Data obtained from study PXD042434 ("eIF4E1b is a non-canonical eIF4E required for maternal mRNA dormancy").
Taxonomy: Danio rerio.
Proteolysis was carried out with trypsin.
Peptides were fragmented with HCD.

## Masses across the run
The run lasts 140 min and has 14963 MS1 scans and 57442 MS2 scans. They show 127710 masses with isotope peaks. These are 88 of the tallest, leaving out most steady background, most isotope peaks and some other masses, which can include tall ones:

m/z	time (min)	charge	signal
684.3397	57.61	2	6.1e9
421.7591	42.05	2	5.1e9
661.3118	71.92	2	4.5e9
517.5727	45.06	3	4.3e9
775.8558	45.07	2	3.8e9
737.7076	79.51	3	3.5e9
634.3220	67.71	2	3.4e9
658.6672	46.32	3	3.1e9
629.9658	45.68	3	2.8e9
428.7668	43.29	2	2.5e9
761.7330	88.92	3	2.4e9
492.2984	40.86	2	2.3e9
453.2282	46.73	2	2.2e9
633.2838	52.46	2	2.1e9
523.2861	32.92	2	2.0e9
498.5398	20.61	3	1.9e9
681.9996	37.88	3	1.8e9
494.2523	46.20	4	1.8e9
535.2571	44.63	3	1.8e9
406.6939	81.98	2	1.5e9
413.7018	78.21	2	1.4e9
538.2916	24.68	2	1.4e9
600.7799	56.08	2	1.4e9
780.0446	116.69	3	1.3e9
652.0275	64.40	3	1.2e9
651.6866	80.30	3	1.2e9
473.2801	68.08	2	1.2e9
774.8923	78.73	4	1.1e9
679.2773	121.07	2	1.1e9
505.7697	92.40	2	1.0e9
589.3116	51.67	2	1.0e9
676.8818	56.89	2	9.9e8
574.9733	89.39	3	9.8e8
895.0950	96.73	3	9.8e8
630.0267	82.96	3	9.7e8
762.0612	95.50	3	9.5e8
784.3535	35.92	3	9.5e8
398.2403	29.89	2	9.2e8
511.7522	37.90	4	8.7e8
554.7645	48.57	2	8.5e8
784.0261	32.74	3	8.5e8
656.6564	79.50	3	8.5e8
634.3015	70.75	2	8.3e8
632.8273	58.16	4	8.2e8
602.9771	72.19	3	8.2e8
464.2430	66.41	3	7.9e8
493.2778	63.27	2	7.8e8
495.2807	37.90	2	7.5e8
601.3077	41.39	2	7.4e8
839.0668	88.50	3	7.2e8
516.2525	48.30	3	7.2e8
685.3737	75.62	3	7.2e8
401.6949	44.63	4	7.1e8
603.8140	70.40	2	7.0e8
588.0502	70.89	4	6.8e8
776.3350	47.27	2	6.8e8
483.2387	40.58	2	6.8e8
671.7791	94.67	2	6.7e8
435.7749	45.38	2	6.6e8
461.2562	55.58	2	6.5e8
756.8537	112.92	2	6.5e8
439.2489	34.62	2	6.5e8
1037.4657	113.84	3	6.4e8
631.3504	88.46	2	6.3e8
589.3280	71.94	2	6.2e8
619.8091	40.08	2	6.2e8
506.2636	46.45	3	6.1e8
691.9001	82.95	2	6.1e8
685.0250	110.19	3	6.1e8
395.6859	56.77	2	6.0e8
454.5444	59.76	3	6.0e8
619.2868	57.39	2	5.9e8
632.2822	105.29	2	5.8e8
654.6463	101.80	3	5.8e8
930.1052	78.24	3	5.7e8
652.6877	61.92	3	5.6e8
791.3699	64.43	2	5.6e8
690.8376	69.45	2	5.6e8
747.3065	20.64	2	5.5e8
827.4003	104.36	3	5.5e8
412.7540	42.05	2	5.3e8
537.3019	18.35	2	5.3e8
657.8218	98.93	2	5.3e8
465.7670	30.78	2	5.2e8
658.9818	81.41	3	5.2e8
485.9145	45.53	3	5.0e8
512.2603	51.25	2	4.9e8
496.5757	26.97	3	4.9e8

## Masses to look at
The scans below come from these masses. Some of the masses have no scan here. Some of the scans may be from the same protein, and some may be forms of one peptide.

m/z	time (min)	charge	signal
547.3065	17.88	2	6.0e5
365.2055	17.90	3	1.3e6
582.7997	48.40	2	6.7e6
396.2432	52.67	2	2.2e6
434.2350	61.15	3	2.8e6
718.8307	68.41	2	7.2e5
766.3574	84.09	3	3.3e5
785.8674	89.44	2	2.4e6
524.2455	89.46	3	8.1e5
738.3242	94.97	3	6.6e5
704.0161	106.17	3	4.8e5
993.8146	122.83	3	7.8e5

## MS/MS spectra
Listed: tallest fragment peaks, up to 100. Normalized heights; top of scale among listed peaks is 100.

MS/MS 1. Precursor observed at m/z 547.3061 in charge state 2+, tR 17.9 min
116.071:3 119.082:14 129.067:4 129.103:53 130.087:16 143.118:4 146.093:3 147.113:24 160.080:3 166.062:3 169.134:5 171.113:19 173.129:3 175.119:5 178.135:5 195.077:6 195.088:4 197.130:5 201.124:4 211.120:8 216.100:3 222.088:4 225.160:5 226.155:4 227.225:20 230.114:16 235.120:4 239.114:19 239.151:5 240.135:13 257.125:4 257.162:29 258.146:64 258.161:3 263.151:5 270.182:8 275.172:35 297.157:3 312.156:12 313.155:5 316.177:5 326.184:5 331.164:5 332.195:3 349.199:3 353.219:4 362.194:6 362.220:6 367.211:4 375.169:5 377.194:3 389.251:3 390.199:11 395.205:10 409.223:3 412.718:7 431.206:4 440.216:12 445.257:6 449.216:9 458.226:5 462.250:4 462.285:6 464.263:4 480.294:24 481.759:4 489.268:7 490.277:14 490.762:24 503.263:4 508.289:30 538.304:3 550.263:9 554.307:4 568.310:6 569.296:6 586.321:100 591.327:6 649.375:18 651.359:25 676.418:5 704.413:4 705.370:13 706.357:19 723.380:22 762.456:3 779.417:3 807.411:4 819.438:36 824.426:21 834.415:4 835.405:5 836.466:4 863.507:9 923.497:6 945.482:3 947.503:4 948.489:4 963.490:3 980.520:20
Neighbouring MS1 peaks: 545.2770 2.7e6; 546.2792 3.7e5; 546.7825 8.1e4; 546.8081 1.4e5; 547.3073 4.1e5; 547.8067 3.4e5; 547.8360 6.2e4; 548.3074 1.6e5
Peak labels: y1+ = 147.113; y2+ = 275.172; y3+ = 390.199; y4+ = 489.268; y5+ = 586.321; y6+ = 723.380; y6++ = 362.194; y7+ = 824.426; y7++ = 412.718; y8+ = 923.497; y8++ = 462.250; y9+ = 980.520; y9++ = 490.762; b2+ = 171.113; b3+ = 270.182; b5+ = 508.289; b7+ = 704.413; b8+ = 819.438; b9+ = 947.503; y1-H2O+ = 129.103; y1-NH3+ = 130.087; y2-H2O+ = 257.162; y2-NH3+ = 258.146; y5-H2O+ = 568.310; y5-NH3+ = 569.296; y6-H2O+ = 705.370; y6-NH3+ = 706.357; y9-NH3+ = 963.490; y9-H2O++ = 481.759; b4-H2O+ = 353.219; b5-H2O+ = 490.277; a2+ = 143.118; a5+ = 480.294; a7+ = 676.418; precursor-H2O++ = 538.304; int. PV-CO = 169.134; int. VT-CO = 173.129; int. PV = 197.130; int. VT = 201.124; int. TH-CO = 211.120; int. HP = 235.120; int. TH = 239.114; int. PVD = 312.156; int. GVTH = 395.205; int. PVDQ = 440.216; int. HPVD = 449.216
Putative IDs: {"IGVTHPVDQK": "99%"}
From: Ankyrin repeat, SAM and basic leucine zipper domain-containing protein 1 (asz1, Q7ZUY1)

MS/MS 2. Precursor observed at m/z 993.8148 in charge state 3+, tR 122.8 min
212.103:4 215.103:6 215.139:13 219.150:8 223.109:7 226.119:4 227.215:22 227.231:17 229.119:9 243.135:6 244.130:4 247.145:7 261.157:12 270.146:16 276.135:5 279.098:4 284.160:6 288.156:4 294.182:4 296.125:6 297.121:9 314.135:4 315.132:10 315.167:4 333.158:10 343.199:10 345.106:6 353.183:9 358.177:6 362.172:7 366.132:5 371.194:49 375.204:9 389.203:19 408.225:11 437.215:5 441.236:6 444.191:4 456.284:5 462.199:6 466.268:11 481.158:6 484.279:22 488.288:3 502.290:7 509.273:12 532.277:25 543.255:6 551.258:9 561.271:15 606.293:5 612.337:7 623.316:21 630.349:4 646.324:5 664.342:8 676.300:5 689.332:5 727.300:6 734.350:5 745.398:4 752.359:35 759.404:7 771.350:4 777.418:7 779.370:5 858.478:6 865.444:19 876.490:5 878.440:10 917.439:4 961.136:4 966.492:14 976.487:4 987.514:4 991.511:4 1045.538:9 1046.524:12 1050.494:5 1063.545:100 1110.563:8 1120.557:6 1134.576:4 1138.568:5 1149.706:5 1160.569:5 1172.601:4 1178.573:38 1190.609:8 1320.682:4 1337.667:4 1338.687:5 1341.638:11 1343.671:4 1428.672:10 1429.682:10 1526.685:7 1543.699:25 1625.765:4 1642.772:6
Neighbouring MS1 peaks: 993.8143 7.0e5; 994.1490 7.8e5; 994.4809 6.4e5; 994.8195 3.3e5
Peak labels: y2+ = 261.157; y3+ = 408.225; y4+ = 509.273; y5+ = 623.316; y6+ = 752.359; y7+ = 865.444; y8+ = 966.492; y9+ = 1063.545; y9++ = 532.277; y10+ = 1178.573; y11+ = 1341.638; y12+ = 1428.672; y13+ = 1543.699; y14+ = 1642.772; b3+ = 288.156; b4+ = 389.203; b5+ = 502.290; b6+ = 630.349; b7+ = 777.418; b8+ = 876.490; b11+ = 1190.609; b12+ = 1337.667; y2-NH3+ = 244.130; y5-NH3+ = 606.293; y6-H2O+ = 734.350; y9-NH3+ = 1046.524; y10-H2O+ = 1160.569; b3-H2O+ = 270.146; b4-H2O+ = 371.194; b5-H2O+ = 484.279; b6-H2O+ = 612.337; b7-H2O+ = 759.404; b8-H2O+ = 858.478; b9-H2O+ = 987.514; b11-H2O+ = 1172.601; int. VD = 215.103; int. LT = 215.139; int. FV-CO = 219.150; int. VE = 229.119; int. IE = 243.135; int. FV = 247.145; int. QF = 276.135; int. YD = 279.098; int. DPT-H2O = 296.125; int. EGQ-H2O = 297.121; int. DPT = 314.135; int. EGQ = 315.132; int. GQF = 333.158; int. TIQ = 343.199; int. FVD = 362.172; int. DSY = 366.132; int. QFV = 375.204; int. PTIE = 441.236; int. LTIQ = 456.284; int. EGQF = 462.199; int. DSYD = 481.158; int. IQFV = 488.288; y12+ iso1 = 1429.682
Putative IDs: {"SSLTIQFVEGQFVDSYDPTIENTFNK": "99%"}
From: GTP-binding protein Rheb (rhebl1, Q08CD8)

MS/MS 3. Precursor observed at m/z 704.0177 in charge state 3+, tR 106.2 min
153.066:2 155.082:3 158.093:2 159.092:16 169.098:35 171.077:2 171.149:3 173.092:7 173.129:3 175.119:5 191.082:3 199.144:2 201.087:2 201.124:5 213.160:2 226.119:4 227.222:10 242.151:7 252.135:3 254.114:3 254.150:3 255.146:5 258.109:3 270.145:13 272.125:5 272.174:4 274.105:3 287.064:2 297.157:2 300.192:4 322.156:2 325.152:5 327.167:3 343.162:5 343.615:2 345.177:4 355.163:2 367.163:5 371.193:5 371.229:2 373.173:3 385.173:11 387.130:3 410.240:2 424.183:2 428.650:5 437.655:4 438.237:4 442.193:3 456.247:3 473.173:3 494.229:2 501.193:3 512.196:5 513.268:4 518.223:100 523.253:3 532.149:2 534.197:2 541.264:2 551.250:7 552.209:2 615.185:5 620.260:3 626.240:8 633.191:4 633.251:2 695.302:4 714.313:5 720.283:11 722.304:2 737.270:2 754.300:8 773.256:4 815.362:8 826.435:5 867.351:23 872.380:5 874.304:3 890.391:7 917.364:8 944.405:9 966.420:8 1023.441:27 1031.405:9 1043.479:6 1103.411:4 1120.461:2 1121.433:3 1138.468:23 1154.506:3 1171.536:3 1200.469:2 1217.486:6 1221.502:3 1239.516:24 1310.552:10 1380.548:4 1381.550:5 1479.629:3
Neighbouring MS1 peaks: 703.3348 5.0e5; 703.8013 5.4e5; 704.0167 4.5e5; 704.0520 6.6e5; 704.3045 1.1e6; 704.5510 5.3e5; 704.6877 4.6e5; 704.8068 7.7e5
Peak labels: y4+ = 494.229; y5+ = 551.250; y6+ = 714.313; y7+ = 815.362; y8+ = 944.405; y9+ = 1043.479; y10+ = 1171.536; b2+ = 201.087; b3+ = 272.125; b4+ = 343.162; b5+ = 456.247; b8+ = 826.435; y10-NH3+ = 1154.506; b3-H2O+ = 254.114; b4-H2O+ = 325.152; b5-H2O+ = 438.237; a2+ = 173.092
Putative IDs: {"EAAAILQELQVETYGSMEK": "90%"}
From: 26S proteasome non-ATPase regulatory subunit 12 (psmd12, Q8AW07)

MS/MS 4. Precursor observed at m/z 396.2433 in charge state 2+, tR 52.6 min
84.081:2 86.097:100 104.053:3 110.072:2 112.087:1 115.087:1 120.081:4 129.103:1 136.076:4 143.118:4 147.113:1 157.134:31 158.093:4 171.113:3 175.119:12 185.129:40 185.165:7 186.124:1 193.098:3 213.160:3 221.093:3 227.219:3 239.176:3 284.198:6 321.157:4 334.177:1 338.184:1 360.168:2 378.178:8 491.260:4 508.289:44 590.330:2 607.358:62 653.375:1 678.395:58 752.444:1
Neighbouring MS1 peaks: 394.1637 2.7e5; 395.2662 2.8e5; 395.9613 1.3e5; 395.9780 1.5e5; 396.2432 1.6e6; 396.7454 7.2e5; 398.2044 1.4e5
Peak labels: y1+ = 175.119; y2+ = 338.184; y4+ = 508.289; y5+ = 607.358; y6+ = 678.395; b2+ = 185.129; b3+ = 284.198; y1-NH3+ = 158.093; y2-NH3+ = 321.157; y3-NH3+ = 378.178; y4-NH3+ = 491.260; y5-NH3+ = 590.330; a2+ = 157.134; int. AV-CO = 143.118; int. AV = 171.113; int. VL-CO = 185.165; int. GY-CO = 193.098; int. VL = 213.160; int. GY = 221.093; int. LGY = 334.177; Imm-L/I = 86.097; Imm-R-NH3 = 112.087; Imm-Y = 136.076
Putative IDs: {"IAVLGYR": "85%"}
From: GTP-binding protein Rheb (rhebl1, Q08CD8)

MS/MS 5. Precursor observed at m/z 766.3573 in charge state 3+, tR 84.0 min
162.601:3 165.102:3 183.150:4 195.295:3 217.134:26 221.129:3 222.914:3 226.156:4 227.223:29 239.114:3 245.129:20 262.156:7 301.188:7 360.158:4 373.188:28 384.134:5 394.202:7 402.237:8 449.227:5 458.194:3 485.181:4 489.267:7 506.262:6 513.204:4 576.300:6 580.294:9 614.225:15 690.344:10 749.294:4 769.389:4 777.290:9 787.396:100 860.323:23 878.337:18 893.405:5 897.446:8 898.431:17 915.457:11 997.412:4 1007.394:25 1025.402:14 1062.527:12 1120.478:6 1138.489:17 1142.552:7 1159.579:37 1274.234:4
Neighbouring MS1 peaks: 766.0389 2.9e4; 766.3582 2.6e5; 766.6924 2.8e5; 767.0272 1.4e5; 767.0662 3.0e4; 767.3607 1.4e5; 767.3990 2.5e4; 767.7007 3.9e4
Peak labels: y3+ = 301.188; y4+ = 402.237; y5+ = 489.267; y6+ = 576.300; y7+ = 690.344; y8+ = 787.396; y8++ = 394.202; y9+ = 915.457; y10+ = 1062.527; y11+ = 1159.579; y11++ = 580.294; b3+ = 384.134; b4+ = 485.181; b5+ = 614.225; b6+ = 777.290; b7+ = 878.337; b8+ = 1025.402; b8++ = 513.204; b9+ = 1138.489; y2-H2O+ = 226.156; y8-H2O+ = 769.389; y9-H2O+ = 897.446; y9-NH3+ = 898.431; y9-H2O++ = 449.227; y11-NH3+ = 1142.552; b7-H2O+ = 860.323; b8-H2O+ = 1007.394; b9-H2O+ = 1120.478; a6+ = 749.294; a8+ = 997.412; int. PF-CO = 217.134; int. HT = 239.114; int. PF = 245.129; int. PFQ = 373.188
Putative IDs: {"MDHTEYTFLPFQPNSSTGPK": "99%"}
From: Ankyrin repeat, SAM and basic leucine zipper domain-containing protein 1 (asz1, Q7ZUY1)

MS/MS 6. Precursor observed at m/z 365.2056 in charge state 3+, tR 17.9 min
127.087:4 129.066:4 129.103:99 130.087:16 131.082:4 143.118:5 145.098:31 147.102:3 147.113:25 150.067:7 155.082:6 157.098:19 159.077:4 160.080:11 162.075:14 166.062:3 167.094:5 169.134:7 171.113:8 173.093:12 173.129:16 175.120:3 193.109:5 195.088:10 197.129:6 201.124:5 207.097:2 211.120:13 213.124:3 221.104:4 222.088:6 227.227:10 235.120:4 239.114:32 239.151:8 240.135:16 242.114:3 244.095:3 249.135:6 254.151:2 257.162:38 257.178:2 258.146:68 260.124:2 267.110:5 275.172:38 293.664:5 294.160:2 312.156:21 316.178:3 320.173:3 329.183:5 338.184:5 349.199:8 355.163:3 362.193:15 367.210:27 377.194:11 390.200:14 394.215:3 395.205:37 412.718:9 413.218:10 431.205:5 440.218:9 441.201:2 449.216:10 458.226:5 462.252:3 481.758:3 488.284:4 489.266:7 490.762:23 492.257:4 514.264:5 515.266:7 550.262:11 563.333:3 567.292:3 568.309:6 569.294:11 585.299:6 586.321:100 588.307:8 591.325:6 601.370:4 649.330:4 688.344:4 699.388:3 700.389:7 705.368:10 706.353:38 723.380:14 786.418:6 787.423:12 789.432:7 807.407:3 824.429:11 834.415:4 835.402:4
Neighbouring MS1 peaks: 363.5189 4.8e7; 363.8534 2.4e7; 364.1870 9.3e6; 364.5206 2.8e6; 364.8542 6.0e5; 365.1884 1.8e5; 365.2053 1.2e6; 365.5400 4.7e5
Same neutral mass as scan 1, at another charge and at about the same time. Shared peaks include that scan's y4+, y5+, y6+, y6++, y7+, y7++, y8++ and y9++.
Peak labels: y1+ = 147.113; y2+ = 275.172; y3+ = 390.200; y4+ = 489.266; y5+ = 586.321; y5++ = 293.664; y6+ = 723.380; y6++ = 362.193; y7+ = 824.429; y7++ = 412.718; y8++ = 462.252; y9++ = 490.762; b2+ = 171.113; y1-H2O+ = 129.103; y1-NH3+ = 130.087; y2-H2O+ = 257.162; y2-NH3+ = 258.146; y5-H2O+ = 568.309; y5-NH3+ = 569.294; y6-H2O+ = 705.368; y6-NH3+ = 706.353; y7-NH3+ = 807.407; y9-H2O++ = 481.758; a2+ = 143.118; int. PVD = 312.156; int. VTH-H2O = 320.173; int. VTH = 338.184; int. GVTH = 395.205; int. PVDQ = 440.218; int. HPVD = 449.216
Putative IDs: {"IGVTHPVDQK": "99%"}
From: Ankyrin repeat, SAM and basic leucine zipper domain-containing protein 1 (asz1, Q7ZUY1)

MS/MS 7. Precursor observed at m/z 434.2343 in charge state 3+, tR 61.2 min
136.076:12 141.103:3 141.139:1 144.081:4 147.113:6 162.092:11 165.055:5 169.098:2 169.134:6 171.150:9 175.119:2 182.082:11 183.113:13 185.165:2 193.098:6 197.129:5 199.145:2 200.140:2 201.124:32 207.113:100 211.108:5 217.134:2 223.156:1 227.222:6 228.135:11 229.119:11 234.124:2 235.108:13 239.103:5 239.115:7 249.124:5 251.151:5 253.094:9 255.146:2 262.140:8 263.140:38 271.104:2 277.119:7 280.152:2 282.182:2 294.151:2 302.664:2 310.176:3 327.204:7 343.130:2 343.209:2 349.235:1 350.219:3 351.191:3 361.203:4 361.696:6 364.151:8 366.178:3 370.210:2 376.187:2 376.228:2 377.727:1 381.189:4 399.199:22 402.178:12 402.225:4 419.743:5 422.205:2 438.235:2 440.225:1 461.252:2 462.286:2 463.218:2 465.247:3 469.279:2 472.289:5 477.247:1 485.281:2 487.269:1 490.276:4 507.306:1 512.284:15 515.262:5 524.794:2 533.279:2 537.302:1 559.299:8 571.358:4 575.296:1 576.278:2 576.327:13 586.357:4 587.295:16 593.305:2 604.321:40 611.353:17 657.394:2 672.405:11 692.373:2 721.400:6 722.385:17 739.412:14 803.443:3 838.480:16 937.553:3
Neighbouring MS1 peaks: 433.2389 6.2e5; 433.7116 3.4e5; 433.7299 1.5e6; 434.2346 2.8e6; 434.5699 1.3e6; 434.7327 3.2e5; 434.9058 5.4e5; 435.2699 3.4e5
Peak labels: y1+ = 147.113; y2+ = 262.140; y3+ = 399.199; y4+ = 512.284; y5+ = 611.353; y6+ = 739.412; y6++ = 370.210; y7+ = 838.480; y7++ = 419.743; y8+ = 937.553; y8++ = 469.279; b2+ = 235.108; b3+ = 364.151; b4+ = 463.218; y3-H2O+ = 381.189; y6-H2O+ = 721.400; y6-NH3+ = 722.385; y6-H2O++ = 361.203; y6-NH3++ = 361.696; y9-H2O++ = 524.794; a2+ = 207.113; int. VVQ = 327.204; int. VLH = 350.219; int. LHD = 366.178; int. FEV = 376.187; int. VLHD = 465.247
Putative IDs: {"SFEVVQVLHDK": "99%"}
From: GTP-binding protein Rheb (rhebl1, Q08CD8)

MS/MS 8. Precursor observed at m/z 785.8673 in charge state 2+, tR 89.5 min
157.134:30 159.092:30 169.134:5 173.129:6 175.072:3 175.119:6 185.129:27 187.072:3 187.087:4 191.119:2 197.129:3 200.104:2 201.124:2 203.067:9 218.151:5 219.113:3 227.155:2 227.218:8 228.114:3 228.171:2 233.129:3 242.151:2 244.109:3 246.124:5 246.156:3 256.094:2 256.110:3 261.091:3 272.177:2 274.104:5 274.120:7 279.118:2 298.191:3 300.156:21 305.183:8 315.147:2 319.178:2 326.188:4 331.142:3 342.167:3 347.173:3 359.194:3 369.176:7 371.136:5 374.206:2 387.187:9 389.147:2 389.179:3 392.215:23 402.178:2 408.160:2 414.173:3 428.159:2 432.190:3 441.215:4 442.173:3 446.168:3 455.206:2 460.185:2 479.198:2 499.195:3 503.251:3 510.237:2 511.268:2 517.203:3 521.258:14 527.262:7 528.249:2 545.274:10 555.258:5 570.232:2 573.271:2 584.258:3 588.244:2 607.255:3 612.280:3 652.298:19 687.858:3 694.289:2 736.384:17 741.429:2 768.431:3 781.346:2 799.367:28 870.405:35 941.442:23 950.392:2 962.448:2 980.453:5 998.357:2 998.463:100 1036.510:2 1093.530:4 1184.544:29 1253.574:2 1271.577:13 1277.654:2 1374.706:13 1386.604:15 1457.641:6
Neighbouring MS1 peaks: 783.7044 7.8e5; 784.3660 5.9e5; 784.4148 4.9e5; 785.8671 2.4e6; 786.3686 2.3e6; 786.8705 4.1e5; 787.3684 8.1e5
Peak labels: y2+ = 218.151; y3+ = 305.183; y4+ = 392.215; y5+ = 521.258; y6+ = 652.298; y7+ = 799.367; y8+ = 870.405; y9+ = 941.442; y10+ = 998.463; y11+ = 1184.544; y12+ = 1271.577; y13+ = 1386.604; y14+ = 1457.641; b2+ = 185.129; b3+ = 300.156; b4+ = 387.187; b5+ = 573.271; y2-NH3+ = 201.124; y4-H2O+ = 374.206; y5-H2O+ = 503.251; y10-H2O+ = 980.453; y11-NH3++ = 584.258; y12-H2O+ = 1253.574; b4-H2O+ = 369.176; b5-H2O+ = 555.258; b6-H2O+ = 612.280; a2+ = 157.134; a4+ = 359.194; a5+ = 545.274; int. SS = 175.072; int. AD = 187.072; int. AF-CO = 191.119; int. GAA = 200.104; int. DS = 203.067; int. AF = 219.113; int. WG = 244.109; int. SW-CO = 246.124; int. ADS-H2O = 256.094; int. SW-H2O = 256.110; int. ME = 261.091; int. ADS = 274.104; int. SW = 274.120; int. FM = 279.118; int. WGA = 315.147; int. SWG = 331.142; int. GAAF = 347.173; int. DSW-H2O = 371.136; int. DSW = 389.147; int. SWGA = 402.178; int. FME = 408.160; int. DSWG = 446.168; int. ADSW = 460.185; int. AFME = 479.198; Imm-W = 159.092
Putative IDs: {"LADSWGAAFMESSAK": "99%"}
From: GTP-binding protein Rheb (rhebl1, Q08CD8)

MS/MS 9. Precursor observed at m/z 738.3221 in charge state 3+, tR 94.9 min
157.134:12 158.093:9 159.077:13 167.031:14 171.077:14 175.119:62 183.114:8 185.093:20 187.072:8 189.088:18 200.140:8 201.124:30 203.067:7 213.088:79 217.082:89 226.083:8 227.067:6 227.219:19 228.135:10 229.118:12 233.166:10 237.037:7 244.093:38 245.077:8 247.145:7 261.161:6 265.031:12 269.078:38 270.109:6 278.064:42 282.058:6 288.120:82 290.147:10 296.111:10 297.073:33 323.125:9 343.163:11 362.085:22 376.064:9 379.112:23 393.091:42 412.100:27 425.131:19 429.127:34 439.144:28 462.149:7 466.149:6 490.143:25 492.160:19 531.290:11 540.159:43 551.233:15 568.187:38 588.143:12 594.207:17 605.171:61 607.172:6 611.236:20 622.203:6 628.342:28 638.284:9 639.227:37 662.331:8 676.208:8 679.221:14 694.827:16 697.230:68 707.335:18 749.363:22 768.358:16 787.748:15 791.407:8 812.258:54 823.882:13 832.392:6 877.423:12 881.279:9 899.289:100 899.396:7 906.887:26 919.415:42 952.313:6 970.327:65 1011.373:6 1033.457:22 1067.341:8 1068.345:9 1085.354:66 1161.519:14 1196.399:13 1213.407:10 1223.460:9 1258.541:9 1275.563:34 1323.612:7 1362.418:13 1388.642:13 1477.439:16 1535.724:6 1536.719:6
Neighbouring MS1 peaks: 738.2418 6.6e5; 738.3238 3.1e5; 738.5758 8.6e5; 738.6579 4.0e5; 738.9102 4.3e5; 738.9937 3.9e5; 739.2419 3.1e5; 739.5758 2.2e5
Peak labels: y2+ = 296.111; y5+ = 551.233; y6+ = 707.335; y8+ = 919.415; y9+ = 1033.457; y10+ = 1161.519; y11+ = 1275.563; y11++ = 638.284; y12+ = 1388.642; y12++ = 694.827; y13+ = 1535.724; y13++ = 768.358; y14++ = 832.392; y15++ = 906.887; b2+ = 217.082; b3+ = 288.120; y11-NH3+ = 1258.541; y14-NH3++ = 823.882; b3-H2O+ = 270.109; a2+ = 189.088; int. C[+45.9877]QF = 425.131; y13+ iso1 = 1536.719
Putative IDs: {"TDALC[+45.9877]QFLNQNPDRPSAC[+45.9877]K": "90%"}
From: Ankyrin repeat, SAM and basic leucine zipper domain-containing protein 1 (asz1, Q7ZUY1)

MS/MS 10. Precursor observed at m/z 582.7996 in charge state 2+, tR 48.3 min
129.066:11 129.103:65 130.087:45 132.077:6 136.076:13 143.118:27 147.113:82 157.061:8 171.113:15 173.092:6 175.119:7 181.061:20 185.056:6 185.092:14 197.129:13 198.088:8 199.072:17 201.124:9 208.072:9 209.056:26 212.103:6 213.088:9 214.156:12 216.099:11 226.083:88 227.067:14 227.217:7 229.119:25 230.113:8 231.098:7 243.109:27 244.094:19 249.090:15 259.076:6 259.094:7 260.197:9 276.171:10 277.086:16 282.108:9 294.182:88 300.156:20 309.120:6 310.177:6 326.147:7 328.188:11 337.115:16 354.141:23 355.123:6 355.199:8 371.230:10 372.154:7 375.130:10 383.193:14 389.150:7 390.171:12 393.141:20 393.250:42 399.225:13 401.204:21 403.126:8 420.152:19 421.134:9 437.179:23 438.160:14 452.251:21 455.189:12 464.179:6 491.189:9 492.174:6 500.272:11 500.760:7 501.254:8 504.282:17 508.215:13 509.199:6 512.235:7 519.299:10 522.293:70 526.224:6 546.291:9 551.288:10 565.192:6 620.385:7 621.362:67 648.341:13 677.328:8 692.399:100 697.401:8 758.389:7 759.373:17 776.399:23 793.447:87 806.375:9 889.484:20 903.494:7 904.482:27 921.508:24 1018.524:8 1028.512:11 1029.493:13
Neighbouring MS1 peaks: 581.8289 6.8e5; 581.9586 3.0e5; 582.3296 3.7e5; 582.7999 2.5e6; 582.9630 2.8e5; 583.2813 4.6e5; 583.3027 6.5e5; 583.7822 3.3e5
Peak labels: y1+ = 147.113; y2+ = 294.182; y3+ = 393.250; y4+ = 522.293; y5+ = 621.362; y6+ = 692.399; y7+ = 793.447; y8+ = 921.508; b2+ = 244.094; b3+ = 372.154; y1-H2O+ = 129.103; y1-NH3+ = 130.087; y2-H2O+ = 276.171; y4-H2O+ = 504.282; y8-H2O+ = 903.494; y8-NH3+ = 904.482; y8-H2O++ = 452.251; y9-NH3+ = 1018.524; b2-H2O+ = 226.083; b2-NH3+ = 227.067; b3-H2O+ = 354.141; b3-NH3+ = 355.123; b4-H2O+ = 455.189; b5-H2O+ = 526.224; a2+ = 216.099; int. AV-CO = 143.118; int. AV = 171.113; int. TA = 173.092; int. VE-CO = 201.124; int. QT-H2O = 212.103; int. VE = 229.119; int. QT = 230.113; int. NQ = 243.109; int. AVE = 300.156; int. VEV-H2O = 310.177; int. VEV = 328.188; int. AVEV = 399.225; int. TAVE = 401.204
Putative IDs: {"ENQTAVEVFK": "99%"}
From: GTP-binding protein Rheb (rhebl1, Q08CD8)

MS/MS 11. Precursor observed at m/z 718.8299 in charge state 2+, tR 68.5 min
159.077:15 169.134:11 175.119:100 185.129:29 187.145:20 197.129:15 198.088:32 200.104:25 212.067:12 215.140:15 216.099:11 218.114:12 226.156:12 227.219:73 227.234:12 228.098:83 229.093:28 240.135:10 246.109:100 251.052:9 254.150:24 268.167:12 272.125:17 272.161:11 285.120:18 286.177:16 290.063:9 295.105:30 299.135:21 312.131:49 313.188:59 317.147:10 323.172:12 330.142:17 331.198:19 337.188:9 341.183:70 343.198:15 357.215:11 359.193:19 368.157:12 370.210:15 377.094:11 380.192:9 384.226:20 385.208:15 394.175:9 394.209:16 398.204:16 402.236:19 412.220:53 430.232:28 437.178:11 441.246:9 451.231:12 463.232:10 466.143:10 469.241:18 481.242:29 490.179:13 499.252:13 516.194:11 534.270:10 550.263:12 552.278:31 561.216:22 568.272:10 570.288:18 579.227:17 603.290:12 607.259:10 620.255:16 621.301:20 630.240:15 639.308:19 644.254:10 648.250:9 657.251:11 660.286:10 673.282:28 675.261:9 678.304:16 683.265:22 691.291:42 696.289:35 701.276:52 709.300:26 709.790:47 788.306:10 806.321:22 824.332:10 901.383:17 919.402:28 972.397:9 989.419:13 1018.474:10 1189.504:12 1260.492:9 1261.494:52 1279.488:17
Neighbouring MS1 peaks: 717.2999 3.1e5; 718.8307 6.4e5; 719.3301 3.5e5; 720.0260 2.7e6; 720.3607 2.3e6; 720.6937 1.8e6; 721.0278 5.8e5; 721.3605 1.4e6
Peak labels: none
Putative IDs: unassigned

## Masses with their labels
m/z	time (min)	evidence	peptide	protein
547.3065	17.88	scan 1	IGVTHPVDQK	asz1
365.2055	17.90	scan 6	IGVTHPVDQK	asz1
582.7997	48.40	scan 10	ENQTAVEVFK	rhebl1
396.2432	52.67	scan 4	IAVLGYR	rhebl1
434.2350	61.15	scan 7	SFEVVQVLHDK	rhebl1
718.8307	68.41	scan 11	unknown	-
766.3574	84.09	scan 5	MDHTEYTFLPFQPNSSTGPK	asz1
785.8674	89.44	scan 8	LADSWGAAFMESSAK	rhebl1
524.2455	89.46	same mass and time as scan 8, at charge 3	LADSWGAAFMESSAK	rhebl1
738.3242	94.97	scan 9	TDALC[+45.9877]QFLNQNPDRPSAC[+45.9877]K	asz1
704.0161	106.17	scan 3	EAAAILQELQVETYGSMEK	psmd12
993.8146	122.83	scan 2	SSLTIQFVEGQFVDSYDPTIENTFNK	rhebl1

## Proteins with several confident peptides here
- Scans 1, 5, 6 and 9: 3 peptides of Ankyrin repeat, SAM and basic leucine zipper domain-containing protein 1 (asz1, Q7ZUY1). These scans cover residues 252-270, 316-325 and 427-446 of its 480 residues.
- Scans 2, 4, 7, 8 and 10: 5 peptides of GTP-binding protein Rheb (rhebl1, Q08CD8). These scans cover residues 9-15, 20-45, 92-102 and 137-161 of its 184 residues.